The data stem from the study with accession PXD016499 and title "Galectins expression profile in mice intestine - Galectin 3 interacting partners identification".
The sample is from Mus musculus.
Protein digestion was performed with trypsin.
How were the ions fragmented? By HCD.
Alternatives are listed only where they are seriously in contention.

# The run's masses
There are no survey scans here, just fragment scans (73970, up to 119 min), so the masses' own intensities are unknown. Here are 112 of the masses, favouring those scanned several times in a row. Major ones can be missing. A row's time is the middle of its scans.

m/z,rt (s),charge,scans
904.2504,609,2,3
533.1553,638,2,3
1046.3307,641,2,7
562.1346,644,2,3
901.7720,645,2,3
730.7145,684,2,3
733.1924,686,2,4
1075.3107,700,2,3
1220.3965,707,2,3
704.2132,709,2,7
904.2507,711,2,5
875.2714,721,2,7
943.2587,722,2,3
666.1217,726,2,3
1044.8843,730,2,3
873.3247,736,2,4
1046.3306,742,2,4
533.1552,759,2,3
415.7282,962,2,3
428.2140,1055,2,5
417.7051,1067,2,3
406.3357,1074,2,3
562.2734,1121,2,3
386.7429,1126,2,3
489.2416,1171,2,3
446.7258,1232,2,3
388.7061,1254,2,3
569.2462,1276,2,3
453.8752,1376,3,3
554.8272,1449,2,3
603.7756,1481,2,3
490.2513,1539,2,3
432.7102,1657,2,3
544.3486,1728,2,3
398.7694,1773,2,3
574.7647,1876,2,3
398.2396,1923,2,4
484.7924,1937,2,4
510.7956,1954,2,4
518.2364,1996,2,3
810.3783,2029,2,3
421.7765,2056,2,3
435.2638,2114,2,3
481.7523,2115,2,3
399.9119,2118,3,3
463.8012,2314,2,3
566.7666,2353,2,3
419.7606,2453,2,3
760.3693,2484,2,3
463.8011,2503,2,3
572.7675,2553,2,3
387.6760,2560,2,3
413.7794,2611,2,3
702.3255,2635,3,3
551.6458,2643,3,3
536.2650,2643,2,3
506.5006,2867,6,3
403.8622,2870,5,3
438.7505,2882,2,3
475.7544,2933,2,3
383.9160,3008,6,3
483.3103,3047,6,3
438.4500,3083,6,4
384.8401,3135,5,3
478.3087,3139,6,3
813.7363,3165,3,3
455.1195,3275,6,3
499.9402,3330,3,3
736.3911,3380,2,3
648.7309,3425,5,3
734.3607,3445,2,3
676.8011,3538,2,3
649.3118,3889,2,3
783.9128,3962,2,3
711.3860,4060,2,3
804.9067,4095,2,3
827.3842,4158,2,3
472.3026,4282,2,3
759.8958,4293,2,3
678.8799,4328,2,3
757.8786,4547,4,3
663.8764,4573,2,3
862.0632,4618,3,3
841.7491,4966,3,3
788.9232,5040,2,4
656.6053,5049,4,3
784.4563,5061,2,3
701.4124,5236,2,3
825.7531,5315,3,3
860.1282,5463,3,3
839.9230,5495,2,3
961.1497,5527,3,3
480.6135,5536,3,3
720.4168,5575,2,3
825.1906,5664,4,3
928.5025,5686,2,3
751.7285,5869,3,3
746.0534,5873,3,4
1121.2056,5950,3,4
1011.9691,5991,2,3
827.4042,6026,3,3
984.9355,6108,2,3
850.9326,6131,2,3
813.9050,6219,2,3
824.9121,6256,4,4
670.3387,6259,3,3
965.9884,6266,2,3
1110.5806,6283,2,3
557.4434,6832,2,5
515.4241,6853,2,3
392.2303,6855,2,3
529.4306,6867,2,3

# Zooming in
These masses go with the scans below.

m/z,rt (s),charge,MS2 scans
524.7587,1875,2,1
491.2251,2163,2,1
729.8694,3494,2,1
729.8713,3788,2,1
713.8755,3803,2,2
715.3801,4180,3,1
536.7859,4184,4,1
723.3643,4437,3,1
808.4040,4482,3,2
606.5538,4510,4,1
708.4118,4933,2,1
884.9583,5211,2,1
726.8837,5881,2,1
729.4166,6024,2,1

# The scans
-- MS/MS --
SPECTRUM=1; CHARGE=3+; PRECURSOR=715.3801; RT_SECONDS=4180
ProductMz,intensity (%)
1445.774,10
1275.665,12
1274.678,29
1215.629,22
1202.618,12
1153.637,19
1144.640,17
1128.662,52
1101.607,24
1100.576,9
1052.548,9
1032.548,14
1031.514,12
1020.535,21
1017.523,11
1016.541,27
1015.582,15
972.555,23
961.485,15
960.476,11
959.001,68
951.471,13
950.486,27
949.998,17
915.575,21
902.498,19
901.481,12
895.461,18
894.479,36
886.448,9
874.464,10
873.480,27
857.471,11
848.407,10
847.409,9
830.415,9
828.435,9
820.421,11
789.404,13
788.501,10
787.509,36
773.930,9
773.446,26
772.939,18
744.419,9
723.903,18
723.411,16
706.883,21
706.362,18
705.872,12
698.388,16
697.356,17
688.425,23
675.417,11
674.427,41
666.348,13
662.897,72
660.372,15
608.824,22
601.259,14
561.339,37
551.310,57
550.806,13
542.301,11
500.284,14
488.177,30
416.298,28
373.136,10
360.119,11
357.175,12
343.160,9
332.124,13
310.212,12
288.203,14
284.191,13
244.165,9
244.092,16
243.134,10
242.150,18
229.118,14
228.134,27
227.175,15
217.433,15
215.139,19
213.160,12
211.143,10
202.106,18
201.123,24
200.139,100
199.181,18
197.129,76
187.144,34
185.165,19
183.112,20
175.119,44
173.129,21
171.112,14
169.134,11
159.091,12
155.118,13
Annotation:
200.139,a(2)
228.134,b(2)
343.160,internal-NEV
357.175,b(3)
373.136,internal-ENE
416.298,y(3)
660.372,y(5)
723.411,y(12)++
772.939,y(13)++
773.446,y(6)
894.479,y(15)++
949.998,y(16)-H2O++
950.486,y(16)-NH3++
959.001,y(16)++
1016.541,y(8)
1144.640,y(9)
1445.774,y(12)
Proposed peptide: NIENEVSTLKDQLEDLRK (high, 99%)

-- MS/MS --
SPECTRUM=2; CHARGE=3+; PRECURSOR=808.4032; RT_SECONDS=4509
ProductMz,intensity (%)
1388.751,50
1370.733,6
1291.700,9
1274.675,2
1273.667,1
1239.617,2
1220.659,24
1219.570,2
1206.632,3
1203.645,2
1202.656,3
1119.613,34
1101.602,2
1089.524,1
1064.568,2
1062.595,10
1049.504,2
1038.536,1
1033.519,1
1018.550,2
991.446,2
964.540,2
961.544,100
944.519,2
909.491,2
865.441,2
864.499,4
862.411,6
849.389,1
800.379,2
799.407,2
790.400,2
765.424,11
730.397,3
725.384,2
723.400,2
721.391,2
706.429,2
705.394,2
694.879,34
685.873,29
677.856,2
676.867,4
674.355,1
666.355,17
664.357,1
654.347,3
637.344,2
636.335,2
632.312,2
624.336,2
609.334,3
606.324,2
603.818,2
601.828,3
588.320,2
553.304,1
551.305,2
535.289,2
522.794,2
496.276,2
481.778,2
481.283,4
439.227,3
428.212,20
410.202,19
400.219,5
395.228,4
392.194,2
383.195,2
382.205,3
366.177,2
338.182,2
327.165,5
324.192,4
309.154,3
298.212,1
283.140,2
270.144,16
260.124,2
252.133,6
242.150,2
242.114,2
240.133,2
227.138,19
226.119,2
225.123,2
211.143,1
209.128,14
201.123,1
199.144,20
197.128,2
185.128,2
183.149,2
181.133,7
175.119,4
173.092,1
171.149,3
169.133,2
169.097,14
Annotation:
175.119,y(1)
240.133,b(2)-H2O
588.320,y(4)
603.818,y(10)++
674.355,b(6)
725.384,y(5)
909.491,y(7)
1038.536,y(8)
1089.524,b(9)
1206.632,y(10)
Proposed peptide: KETAMINWDQPAEAIHNWIR (fairly high, 90%)

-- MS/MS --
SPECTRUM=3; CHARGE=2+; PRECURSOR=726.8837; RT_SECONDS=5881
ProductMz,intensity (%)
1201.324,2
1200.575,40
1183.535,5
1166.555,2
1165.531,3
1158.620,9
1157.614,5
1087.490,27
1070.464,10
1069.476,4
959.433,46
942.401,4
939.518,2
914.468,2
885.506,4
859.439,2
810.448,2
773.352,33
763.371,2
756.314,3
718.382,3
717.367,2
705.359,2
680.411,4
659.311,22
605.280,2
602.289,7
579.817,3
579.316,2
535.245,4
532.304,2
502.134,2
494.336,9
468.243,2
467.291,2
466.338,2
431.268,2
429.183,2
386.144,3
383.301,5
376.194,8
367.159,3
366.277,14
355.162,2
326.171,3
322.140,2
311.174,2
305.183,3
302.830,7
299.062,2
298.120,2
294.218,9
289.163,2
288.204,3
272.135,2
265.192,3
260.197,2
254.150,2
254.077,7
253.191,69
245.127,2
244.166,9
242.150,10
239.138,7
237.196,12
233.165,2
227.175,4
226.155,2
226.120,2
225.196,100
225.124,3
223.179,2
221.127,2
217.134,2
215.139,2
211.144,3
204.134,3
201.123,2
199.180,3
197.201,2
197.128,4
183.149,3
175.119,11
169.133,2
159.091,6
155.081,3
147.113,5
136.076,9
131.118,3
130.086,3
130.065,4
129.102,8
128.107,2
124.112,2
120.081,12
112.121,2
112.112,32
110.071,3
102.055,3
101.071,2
Annotation:
101.071,immonium Q
102.055,immonium E
112.112,a(1)
155.081,internal-GP
159.091,immonium W
175.119,y(1)
199.180,internal-II-CO
225.196,a(2)
227.175,internal-II
242.150,internal-IQ
253.191,b(2)
272.135,y(2)-NH3
289.163,y(2)
366.277,b(3)
376.194,y(3)
466.338,a(4)
494.336,b(4)
535.245,y(9)-H2O++
602.289,y(5)
659.311,y(6)
680.411,b(5)
773.352,y(7)
942.401,y(8)-NH3
959.433,y(8)
1069.476,y(9)-H2O
1070.464,y(9)-NH3
1087.490,y(9)
1200.575,y(10)
Proposed peptide: [+26.0157]-LIIQWNGPESNR (fairly high, 85%); none of these (very low, 15%)

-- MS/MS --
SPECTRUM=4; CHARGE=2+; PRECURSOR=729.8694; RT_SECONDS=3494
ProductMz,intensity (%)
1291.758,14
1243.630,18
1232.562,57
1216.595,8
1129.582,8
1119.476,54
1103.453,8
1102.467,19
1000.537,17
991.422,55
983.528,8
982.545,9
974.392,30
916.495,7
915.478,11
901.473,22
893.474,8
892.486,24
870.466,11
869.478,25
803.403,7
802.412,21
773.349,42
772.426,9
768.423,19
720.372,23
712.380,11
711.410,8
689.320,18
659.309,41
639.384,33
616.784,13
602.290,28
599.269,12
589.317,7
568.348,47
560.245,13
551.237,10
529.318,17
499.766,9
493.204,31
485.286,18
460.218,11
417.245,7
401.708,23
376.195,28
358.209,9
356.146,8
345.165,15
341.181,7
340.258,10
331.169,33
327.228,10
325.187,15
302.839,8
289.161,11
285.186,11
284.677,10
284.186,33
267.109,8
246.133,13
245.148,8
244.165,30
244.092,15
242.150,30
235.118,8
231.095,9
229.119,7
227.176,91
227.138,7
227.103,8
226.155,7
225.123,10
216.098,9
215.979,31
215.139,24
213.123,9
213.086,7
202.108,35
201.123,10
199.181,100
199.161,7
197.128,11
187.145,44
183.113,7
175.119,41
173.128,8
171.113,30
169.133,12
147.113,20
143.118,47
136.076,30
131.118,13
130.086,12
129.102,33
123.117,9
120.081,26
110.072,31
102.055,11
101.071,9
Against scan 3, this peptide measures about 5.97 Da heavier. Recurring here: scan 3's y(1), y(2), y(3), y(5), y(6) and y(7).
Annotation:
101.071,immonium Q
102.055,immonium E
175.119,y(1)
199.181,a(2)
227.176,b(2)
289.161,y(2)
340.258,b(3)
376.195,y(3)
460.218,internal-IQW[+31.9898]
551.237,y(9)-H2O++
560.245,y(9)++
602.290,y(5)
616.784,y(10)++
659.309,y(6)
773.349,y(7)
974.392,y(8)-NH3
991.422,y(8)
1102.467,y(9)-NH3
1119.476,y(9)
1232.562,y(10)
Proposed peptide: LIIQW[+31.9898]NGPESNR (fairly high, 90%)

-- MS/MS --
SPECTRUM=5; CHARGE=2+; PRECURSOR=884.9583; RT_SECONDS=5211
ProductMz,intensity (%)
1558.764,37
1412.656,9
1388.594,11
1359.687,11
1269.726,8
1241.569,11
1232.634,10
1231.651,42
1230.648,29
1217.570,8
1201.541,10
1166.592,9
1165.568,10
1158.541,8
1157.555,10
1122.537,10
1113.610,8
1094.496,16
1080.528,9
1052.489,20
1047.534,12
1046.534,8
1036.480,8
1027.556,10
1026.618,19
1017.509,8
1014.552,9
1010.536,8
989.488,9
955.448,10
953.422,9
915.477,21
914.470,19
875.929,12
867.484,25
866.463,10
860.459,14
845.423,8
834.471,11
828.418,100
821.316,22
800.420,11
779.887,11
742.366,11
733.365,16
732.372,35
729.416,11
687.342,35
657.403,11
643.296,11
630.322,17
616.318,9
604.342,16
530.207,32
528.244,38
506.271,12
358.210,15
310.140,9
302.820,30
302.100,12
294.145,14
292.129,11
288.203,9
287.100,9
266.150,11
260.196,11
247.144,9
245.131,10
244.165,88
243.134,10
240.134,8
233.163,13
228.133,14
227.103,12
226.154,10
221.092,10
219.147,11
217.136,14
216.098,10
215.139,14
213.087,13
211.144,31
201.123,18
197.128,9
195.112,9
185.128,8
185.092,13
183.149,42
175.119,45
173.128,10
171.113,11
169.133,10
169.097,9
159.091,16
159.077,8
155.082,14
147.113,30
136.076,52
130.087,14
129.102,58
Annotation:
129.102,y(1)-H2O
130.087,y(1)-NH3
147.113,y(1)
183.149,a(2)
211.144,b(2)
226.154,y(2)-H2O
244.165,y(2)
310.140,internal-PPD
358.210,y(3)
604.342,y(5)
779.887,y(13)++
828.418,y(14)++
953.422,b(8)
1026.618,y(9)
1165.568,b(10)
1558.764,y(13)
Proposed peptide: LPPDC[+57.0215]C[+57.0215]PLLVFVNPK (high, 99%)

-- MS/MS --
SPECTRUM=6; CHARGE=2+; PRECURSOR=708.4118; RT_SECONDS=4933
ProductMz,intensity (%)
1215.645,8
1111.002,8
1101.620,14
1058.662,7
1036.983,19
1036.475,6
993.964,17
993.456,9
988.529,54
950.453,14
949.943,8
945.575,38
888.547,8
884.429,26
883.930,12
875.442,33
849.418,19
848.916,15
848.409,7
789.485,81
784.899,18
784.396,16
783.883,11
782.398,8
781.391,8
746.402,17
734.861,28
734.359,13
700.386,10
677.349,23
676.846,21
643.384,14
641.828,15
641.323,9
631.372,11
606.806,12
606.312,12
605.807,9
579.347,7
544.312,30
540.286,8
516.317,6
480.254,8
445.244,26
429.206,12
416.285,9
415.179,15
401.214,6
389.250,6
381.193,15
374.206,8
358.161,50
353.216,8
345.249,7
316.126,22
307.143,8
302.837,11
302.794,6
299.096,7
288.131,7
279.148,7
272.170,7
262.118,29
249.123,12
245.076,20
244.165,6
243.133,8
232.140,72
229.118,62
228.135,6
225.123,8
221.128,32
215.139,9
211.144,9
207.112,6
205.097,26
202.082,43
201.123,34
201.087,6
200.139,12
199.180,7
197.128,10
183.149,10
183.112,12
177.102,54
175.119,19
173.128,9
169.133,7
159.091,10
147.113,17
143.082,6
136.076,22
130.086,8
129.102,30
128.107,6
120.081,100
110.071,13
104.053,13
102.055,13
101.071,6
Annotation:
102.055,immonium E
129.102,y(1)-H2O
130.086,y(1)-NH3
136.076,immonium Y
147.113,y(1)
201.123,a(2)
229.118,b(2)
345.249,y(3)
358.161,b(3)
374.206,internal-PLY
415.179,internal-DELG
416.285,y(4)
445.244,internal-PLYA
544.312,internal-PLYAV
579.347,y(5)
643.384,internal-PLYAVV
789.485,y(7)
888.547,y(8)
945.575,y(9)
1058.662,y(10)
Proposed peptide: LDELGVPLYAVVK (high, 99%)
Probably co-isolated: NSNILEDLETLR [z=2] - y(1) 175.119, b(2) 202.082, b(3) 316.126, y(3) 389.250, b(4) 429.206, y(5) 631.372, y(6) 746.402, y(7) 875.442, y(8) 988.529, y(9) 1101.620

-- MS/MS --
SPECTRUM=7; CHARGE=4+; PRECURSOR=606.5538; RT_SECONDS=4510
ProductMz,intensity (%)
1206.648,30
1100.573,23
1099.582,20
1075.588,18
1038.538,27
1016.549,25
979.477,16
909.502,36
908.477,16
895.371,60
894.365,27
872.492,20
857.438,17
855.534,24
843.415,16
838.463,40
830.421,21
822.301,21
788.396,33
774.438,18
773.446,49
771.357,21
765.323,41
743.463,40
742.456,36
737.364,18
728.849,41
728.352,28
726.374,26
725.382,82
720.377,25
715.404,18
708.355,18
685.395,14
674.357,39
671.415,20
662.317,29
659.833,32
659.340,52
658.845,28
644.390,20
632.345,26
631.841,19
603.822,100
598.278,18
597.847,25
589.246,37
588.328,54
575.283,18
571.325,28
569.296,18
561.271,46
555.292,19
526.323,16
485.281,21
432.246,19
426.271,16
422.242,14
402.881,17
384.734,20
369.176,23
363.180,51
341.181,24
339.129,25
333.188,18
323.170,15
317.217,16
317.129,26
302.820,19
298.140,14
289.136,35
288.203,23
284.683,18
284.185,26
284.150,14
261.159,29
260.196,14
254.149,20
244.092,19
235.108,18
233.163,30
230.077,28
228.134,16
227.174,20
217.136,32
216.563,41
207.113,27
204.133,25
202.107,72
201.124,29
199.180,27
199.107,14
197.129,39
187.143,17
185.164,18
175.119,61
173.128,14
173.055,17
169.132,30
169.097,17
The same neutral mass as scan 2, in a different charge state and at about the same time. The peaks in common include scan 2's b(6), y(1), y(4), y(5), y(7), y(8), y(10) and y(10)++.
Annotation:
175.119,y(1)
288.203,y(2)
298.140,internal-PAE
341.181,b(3)-H2O
369.176,internal-PAEA
402.881,y(10)+++
555.292,y(9)++
561.271,b(5)
588.328,y(4)
603.822,y(10)++
658.845,y(11)-H2O++
659.340,y(11)-NH3++
674.357,b(6)
708.355,y(5)-NH3
725.382,y(5)
771.357,b(7)-NH3
788.396,b(7)
838.463,y(6)
909.502,y(7)
1038.538,y(8)
1206.648,y(10)
Proposed peptide: KETAMINWDQPAEAIHNWIR (high, 99%)

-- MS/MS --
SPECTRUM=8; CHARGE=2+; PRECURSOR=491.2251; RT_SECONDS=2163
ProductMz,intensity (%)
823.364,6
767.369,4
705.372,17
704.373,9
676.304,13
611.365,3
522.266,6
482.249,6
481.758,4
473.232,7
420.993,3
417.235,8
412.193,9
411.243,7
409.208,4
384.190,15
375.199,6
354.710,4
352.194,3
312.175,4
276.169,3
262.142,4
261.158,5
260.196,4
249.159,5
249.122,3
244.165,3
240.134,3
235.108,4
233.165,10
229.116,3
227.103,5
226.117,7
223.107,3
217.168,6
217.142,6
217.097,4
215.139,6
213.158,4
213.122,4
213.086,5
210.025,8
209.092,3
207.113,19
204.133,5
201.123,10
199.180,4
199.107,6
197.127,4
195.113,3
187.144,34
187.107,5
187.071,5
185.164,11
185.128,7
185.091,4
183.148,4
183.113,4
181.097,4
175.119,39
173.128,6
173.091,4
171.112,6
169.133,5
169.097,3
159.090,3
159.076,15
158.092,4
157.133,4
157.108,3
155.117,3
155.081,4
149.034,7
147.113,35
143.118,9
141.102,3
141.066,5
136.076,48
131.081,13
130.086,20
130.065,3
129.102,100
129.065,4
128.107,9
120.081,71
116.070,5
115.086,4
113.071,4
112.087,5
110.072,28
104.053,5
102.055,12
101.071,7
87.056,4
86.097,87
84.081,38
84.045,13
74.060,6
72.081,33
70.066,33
Annotation:
84.081,immonium K-NH3
87.056,immonium N
110.072,immonium H
120.081,immonium F
129.102,y(1)-H2O
130.086,y(1)-NH3
131.081,a(2)
141.066,b(2)-H2O
147.113,y(1)
159.076,b(2)
262.142,y(2)
409.208,y(3)
412.193,y(6)++
676.304,y(5)
823.364,y(6)
Proposed peptide: ASFNH[+15.9949]FDK (low, 55%); none of these (low, 45%)

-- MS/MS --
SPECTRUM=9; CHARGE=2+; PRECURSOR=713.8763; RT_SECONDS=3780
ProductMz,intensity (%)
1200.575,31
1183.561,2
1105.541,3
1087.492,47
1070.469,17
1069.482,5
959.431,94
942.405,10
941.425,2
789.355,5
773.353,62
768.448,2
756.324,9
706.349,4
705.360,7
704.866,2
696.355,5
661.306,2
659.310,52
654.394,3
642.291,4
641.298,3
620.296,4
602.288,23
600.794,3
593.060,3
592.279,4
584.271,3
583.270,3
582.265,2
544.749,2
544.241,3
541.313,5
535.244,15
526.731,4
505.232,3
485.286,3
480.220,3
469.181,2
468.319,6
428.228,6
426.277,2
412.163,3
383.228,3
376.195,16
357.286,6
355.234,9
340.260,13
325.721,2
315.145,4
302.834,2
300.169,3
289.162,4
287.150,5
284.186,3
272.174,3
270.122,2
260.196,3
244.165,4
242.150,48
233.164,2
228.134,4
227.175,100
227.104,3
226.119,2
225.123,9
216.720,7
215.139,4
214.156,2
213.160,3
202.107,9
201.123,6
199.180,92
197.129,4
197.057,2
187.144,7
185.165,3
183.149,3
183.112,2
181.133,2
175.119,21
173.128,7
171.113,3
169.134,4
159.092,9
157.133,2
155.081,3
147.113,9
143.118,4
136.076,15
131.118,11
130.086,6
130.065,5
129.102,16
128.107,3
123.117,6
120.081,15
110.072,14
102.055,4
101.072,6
Compared with scan 3, the neutral mass is about 26.01 Da lighter. Shared peaks include scan 3's y(2), y(3), y(5), y(6), y(7), y(8), y(9) and y(10). Moved by the same mass: scan 3's b(2) to 227.175, b(3) to 340.260, b(4) to 468.319, b(5) to 654.394.
Annotation:
101.072,immonium Q
102.055,immonium E
155.081,internal-GP
159.092,immonium W
175.119,y(1)
199.180,a(2)
214.156,internal-IQ-CO
227.104,internal-PE
227.175,b(2)
242.150,internal-IQ
287.150,internal-QW-CO
289.162,y(2)
315.145,internal-QW
340.260,b(3)
355.234,internal-IIQ
376.195,y(3)
428.228,internal-IQW
468.319,b(4)
480.220,y(8)++
505.232,y(4)
535.244,y(9)-H2O++
541.313,internal-IIQW
584.271,y(5)-H2O
592.279,y(10)-NH3++
600.794,y(10)++
602.288,y(5)
641.298,y(6)-H2O
642.291,y(6)-NH3
654.394,b(5)
659.310,y(6)
704.866,prec-H2O++
705.360,prec-NH3++
756.324,y(7)-NH3
768.448,b(6)
773.353,y(7)
941.425,y(8)-H2O
942.405,y(8)-NH3
959.431,y(8)
1069.482,y(9)-H2O
1070.469,y(9)-NH3
1087.492,y(9)
1183.561,y(10)-NH3
1200.575,y(10)
Proposed peptide: LIIQWNGPESNR (high, 99%)

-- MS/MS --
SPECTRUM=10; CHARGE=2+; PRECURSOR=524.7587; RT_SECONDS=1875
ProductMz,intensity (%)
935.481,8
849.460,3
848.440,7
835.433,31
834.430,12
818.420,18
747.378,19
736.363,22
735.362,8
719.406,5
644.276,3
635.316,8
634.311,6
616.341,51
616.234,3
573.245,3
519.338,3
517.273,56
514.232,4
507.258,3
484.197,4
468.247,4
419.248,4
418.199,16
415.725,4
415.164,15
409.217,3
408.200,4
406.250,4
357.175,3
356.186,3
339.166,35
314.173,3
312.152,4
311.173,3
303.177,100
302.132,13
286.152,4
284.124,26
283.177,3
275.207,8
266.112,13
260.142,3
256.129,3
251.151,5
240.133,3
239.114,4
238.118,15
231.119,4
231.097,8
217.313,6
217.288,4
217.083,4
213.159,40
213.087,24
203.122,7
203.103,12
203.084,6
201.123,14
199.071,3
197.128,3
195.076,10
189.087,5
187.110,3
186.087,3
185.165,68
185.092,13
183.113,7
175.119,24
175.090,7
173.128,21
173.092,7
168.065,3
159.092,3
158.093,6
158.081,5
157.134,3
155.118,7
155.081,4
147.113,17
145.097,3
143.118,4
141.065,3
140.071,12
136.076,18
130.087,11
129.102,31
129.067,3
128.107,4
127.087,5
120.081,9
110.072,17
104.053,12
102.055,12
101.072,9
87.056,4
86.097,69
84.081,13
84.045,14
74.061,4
Annotation:
74.061,immonium T
84.045,immonium E-H2O
101.072,immonium Q
102.055,a(1)
104.053,immonium M
158.093,y(1)-NH3
175.119,y(1)
203.103,a(2)
213.087,b(2)-H2O
231.097,b(2)
284.124,b(3)-H2O
286.152,y(2)-NH3
302.132,b(3)
303.177,y(2)
314.173,internal-VVD
415.164,b(4)-H2O
418.199,y(3)
514.232,b(5)-H2O
517.273,y(4)
616.341,y(5)
747.378,y(6)
818.420,y(7)
Proposed peptide: ETAMVVDQR (high, 99%)

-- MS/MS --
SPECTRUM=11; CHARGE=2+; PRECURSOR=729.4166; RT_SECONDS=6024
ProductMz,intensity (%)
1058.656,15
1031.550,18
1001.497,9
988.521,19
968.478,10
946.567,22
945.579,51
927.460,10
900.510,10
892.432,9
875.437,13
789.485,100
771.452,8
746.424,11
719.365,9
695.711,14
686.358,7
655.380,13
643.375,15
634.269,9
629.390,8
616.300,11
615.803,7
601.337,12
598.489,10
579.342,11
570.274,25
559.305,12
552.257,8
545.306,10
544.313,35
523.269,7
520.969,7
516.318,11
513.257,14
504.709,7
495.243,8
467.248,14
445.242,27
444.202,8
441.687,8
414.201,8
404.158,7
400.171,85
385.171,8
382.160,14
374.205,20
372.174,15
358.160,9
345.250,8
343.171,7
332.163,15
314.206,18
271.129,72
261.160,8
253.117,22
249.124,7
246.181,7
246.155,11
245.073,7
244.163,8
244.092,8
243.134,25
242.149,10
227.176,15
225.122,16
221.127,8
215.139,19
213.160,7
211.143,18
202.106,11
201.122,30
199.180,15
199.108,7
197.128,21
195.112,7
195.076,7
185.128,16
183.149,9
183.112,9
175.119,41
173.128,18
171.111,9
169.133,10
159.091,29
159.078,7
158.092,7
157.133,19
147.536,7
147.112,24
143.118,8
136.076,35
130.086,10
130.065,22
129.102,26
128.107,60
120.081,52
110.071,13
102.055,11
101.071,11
Against scan 6, the neutral mass is about 42.01 Da heavier. The peaks in common include that scan's y(1), y(3), y(5), y(7), y(9) and y(10). Moved by the same mass: scan 6's b(2) to 271.129, b(3) to 400.171.
Annotation:
102.055,immonium E
128.107,a(1)
129.102,y(1)-H2O
130.086,y(1)-NH3
136.076,immonium Y
147.112,y(1)
243.134,a(2)
246.181,y(2)
253.117,b(2)-H2O
271.129,b(2)
345.250,y(3)
358.160,internal-DEL
372.174,a(3)
374.205,internal-PLY
382.160,b(3)-H2O
400.171,b(3)
445.242,internal-PLYA
495.243,b(4)-H2O
513.257,b(4)
544.313,internal-PLYAV
552.257,b(5)-H2O
570.274,b(5)
579.342,y(5)
789.485,y(7)
945.579,y(9)
1058.656,y(10)
Proposed peptide: [+42.0106]-LDELGVPLYAVVK (medium, 80%); none of these (very low, 20%)

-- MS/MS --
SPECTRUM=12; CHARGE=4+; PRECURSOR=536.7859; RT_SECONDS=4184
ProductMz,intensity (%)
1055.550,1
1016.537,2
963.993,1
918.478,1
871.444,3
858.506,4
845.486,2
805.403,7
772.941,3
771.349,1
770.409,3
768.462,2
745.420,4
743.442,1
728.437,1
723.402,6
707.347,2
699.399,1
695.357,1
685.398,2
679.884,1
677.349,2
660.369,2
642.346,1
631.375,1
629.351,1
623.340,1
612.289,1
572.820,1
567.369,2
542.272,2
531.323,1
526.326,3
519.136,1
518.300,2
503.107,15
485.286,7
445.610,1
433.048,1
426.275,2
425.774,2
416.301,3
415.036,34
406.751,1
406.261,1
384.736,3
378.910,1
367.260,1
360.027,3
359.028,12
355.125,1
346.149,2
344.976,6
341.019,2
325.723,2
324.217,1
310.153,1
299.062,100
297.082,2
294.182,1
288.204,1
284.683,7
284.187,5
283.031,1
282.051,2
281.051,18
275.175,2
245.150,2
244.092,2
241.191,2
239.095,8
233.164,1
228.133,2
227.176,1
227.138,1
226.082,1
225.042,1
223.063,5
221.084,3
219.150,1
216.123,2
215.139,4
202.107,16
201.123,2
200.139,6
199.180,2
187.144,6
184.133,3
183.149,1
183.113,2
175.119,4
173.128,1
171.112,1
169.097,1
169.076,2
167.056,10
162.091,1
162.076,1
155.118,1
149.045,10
Same neutral mass as scan 1, at another charge and at about the same time. The peaks in common include that scan's b(2), y(3), y(5), y(8), y(12)++ and y(13)++.
Annotation:
200.139,a(2)
228.133,b(2)
416.301,y(3)
531.323,y(4)
572.820,y(9)++
629.351,y(10)++
642.346,y(5)-H2O
660.369,y(5)
677.349,b(12)-H2O++
679.884,y(11)++
723.402,y(12)++
772.941,y(13)++
1016.537,y(8)
Proposed peptide: NIENEVSTLKDQLEDLRK (fairly high, 90%)

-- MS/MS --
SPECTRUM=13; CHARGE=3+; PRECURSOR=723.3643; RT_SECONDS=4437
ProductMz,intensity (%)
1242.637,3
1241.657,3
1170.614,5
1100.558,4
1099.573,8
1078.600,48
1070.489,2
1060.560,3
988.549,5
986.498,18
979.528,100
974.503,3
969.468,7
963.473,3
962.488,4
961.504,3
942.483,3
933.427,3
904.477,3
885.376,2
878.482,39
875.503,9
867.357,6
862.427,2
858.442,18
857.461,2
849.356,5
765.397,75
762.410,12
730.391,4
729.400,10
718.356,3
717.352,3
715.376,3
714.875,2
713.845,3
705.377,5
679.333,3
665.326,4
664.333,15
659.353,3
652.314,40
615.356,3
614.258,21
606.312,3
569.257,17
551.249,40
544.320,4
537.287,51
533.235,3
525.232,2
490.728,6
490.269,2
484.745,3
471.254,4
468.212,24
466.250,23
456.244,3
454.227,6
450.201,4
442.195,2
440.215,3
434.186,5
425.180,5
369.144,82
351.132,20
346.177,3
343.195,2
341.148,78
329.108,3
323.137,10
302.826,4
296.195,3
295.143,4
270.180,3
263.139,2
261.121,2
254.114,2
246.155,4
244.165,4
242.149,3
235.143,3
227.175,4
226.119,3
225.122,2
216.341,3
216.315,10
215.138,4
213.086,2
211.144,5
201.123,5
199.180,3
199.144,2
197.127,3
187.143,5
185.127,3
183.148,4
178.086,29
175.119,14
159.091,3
Annotation:
175.119,y(1)
183.148,a(2)
211.144,b(2)
246.155,y(2)
454.227,b(4)
484.745,y(9)-H2O++
544.320,y(5)
614.258,b(5)
615.356,y(6)
717.352,prec-H2O+++
729.400,y(7)
858.442,y(8)
867.357,b(8)-H2O
885.376,b(8)
969.468,y(9)-NH3
986.498,y(9)
1099.573,y(10)
1170.614,y(11)
Proposed peptide: [+26.0157]-IADQC[+57.0215]PSSLAIQENANALAR (low, 40%); none of these (low, 60%)

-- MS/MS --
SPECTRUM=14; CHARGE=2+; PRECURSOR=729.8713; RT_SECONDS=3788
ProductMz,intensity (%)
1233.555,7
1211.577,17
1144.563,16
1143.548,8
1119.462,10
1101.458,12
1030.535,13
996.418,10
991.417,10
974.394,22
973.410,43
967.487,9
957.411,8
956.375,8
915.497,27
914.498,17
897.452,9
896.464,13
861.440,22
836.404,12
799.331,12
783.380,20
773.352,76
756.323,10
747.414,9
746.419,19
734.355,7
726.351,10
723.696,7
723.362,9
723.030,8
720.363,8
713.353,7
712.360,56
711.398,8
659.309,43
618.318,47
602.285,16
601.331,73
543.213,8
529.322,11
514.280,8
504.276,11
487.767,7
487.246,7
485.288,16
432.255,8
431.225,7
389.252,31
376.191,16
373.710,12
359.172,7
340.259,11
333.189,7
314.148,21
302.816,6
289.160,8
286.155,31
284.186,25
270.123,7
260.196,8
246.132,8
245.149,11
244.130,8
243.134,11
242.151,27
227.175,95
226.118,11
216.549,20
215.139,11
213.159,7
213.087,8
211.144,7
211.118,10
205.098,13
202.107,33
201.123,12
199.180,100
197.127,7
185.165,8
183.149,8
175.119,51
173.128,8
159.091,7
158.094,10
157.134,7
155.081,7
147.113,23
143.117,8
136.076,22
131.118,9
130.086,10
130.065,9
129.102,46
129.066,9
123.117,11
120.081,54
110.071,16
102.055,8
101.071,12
Same precursor as scan 4, but 5 min later. Shared peaks include scan 4's y(1), y(2), y(3), y(5), y(6), y(7), y(8) and y(9).
Annotation:
101.071,immonium Q
102.055,immonium E
158.094,y(1)-NH3
159.091,immonium W
175.119,y(1)
199.180,a(2)
227.175,b(2)
289.160,y(2)
340.259,b(3)
359.172,y(3)-NH3
376.191,y(3)
602.285,y(5)
659.309,y(6)
756.323,y(7)-NH3
773.352,y(7)
973.410,y(8)-H2O
974.394,y(8)-NH3
991.417,y(8)
1101.458,y(9)-H2O
1119.462,y(9)
Proposed peptide: LIIQW[+31.9898]NGPESNR (fairly high, 90%)

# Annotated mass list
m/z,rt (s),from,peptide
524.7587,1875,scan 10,ETAMVVDQR
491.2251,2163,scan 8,ASFNH[+15.9949]FDK (uncertain)
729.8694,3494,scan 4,LIIQW[+31.9898]NGPESNR
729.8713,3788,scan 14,LIIQW[+31.9898]NGPESNR
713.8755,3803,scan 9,LIIQWNGPESNR
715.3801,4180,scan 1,NIENEVSTLKDQLEDLRK
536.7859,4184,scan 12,NIENEVSTLKDQLEDLRK
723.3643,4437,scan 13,[+26.0157]-IADQC[+57.0215]PSSLAIQENANALAR (only a guess)
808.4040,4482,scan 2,KETAMINWDQPAEAIHNWIR
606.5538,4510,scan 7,KETAMINWDQPAEAIHNWIR
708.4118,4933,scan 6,LDELGVPLYAVVK
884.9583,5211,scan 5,LPPDC[+57.0215]C[+57.0215]PLLVFVNPK
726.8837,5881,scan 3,[+26.0157]-LIIQWNGPESNR
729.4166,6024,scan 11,[+42.0106]-LDELGVPLYAVVK (uncertain)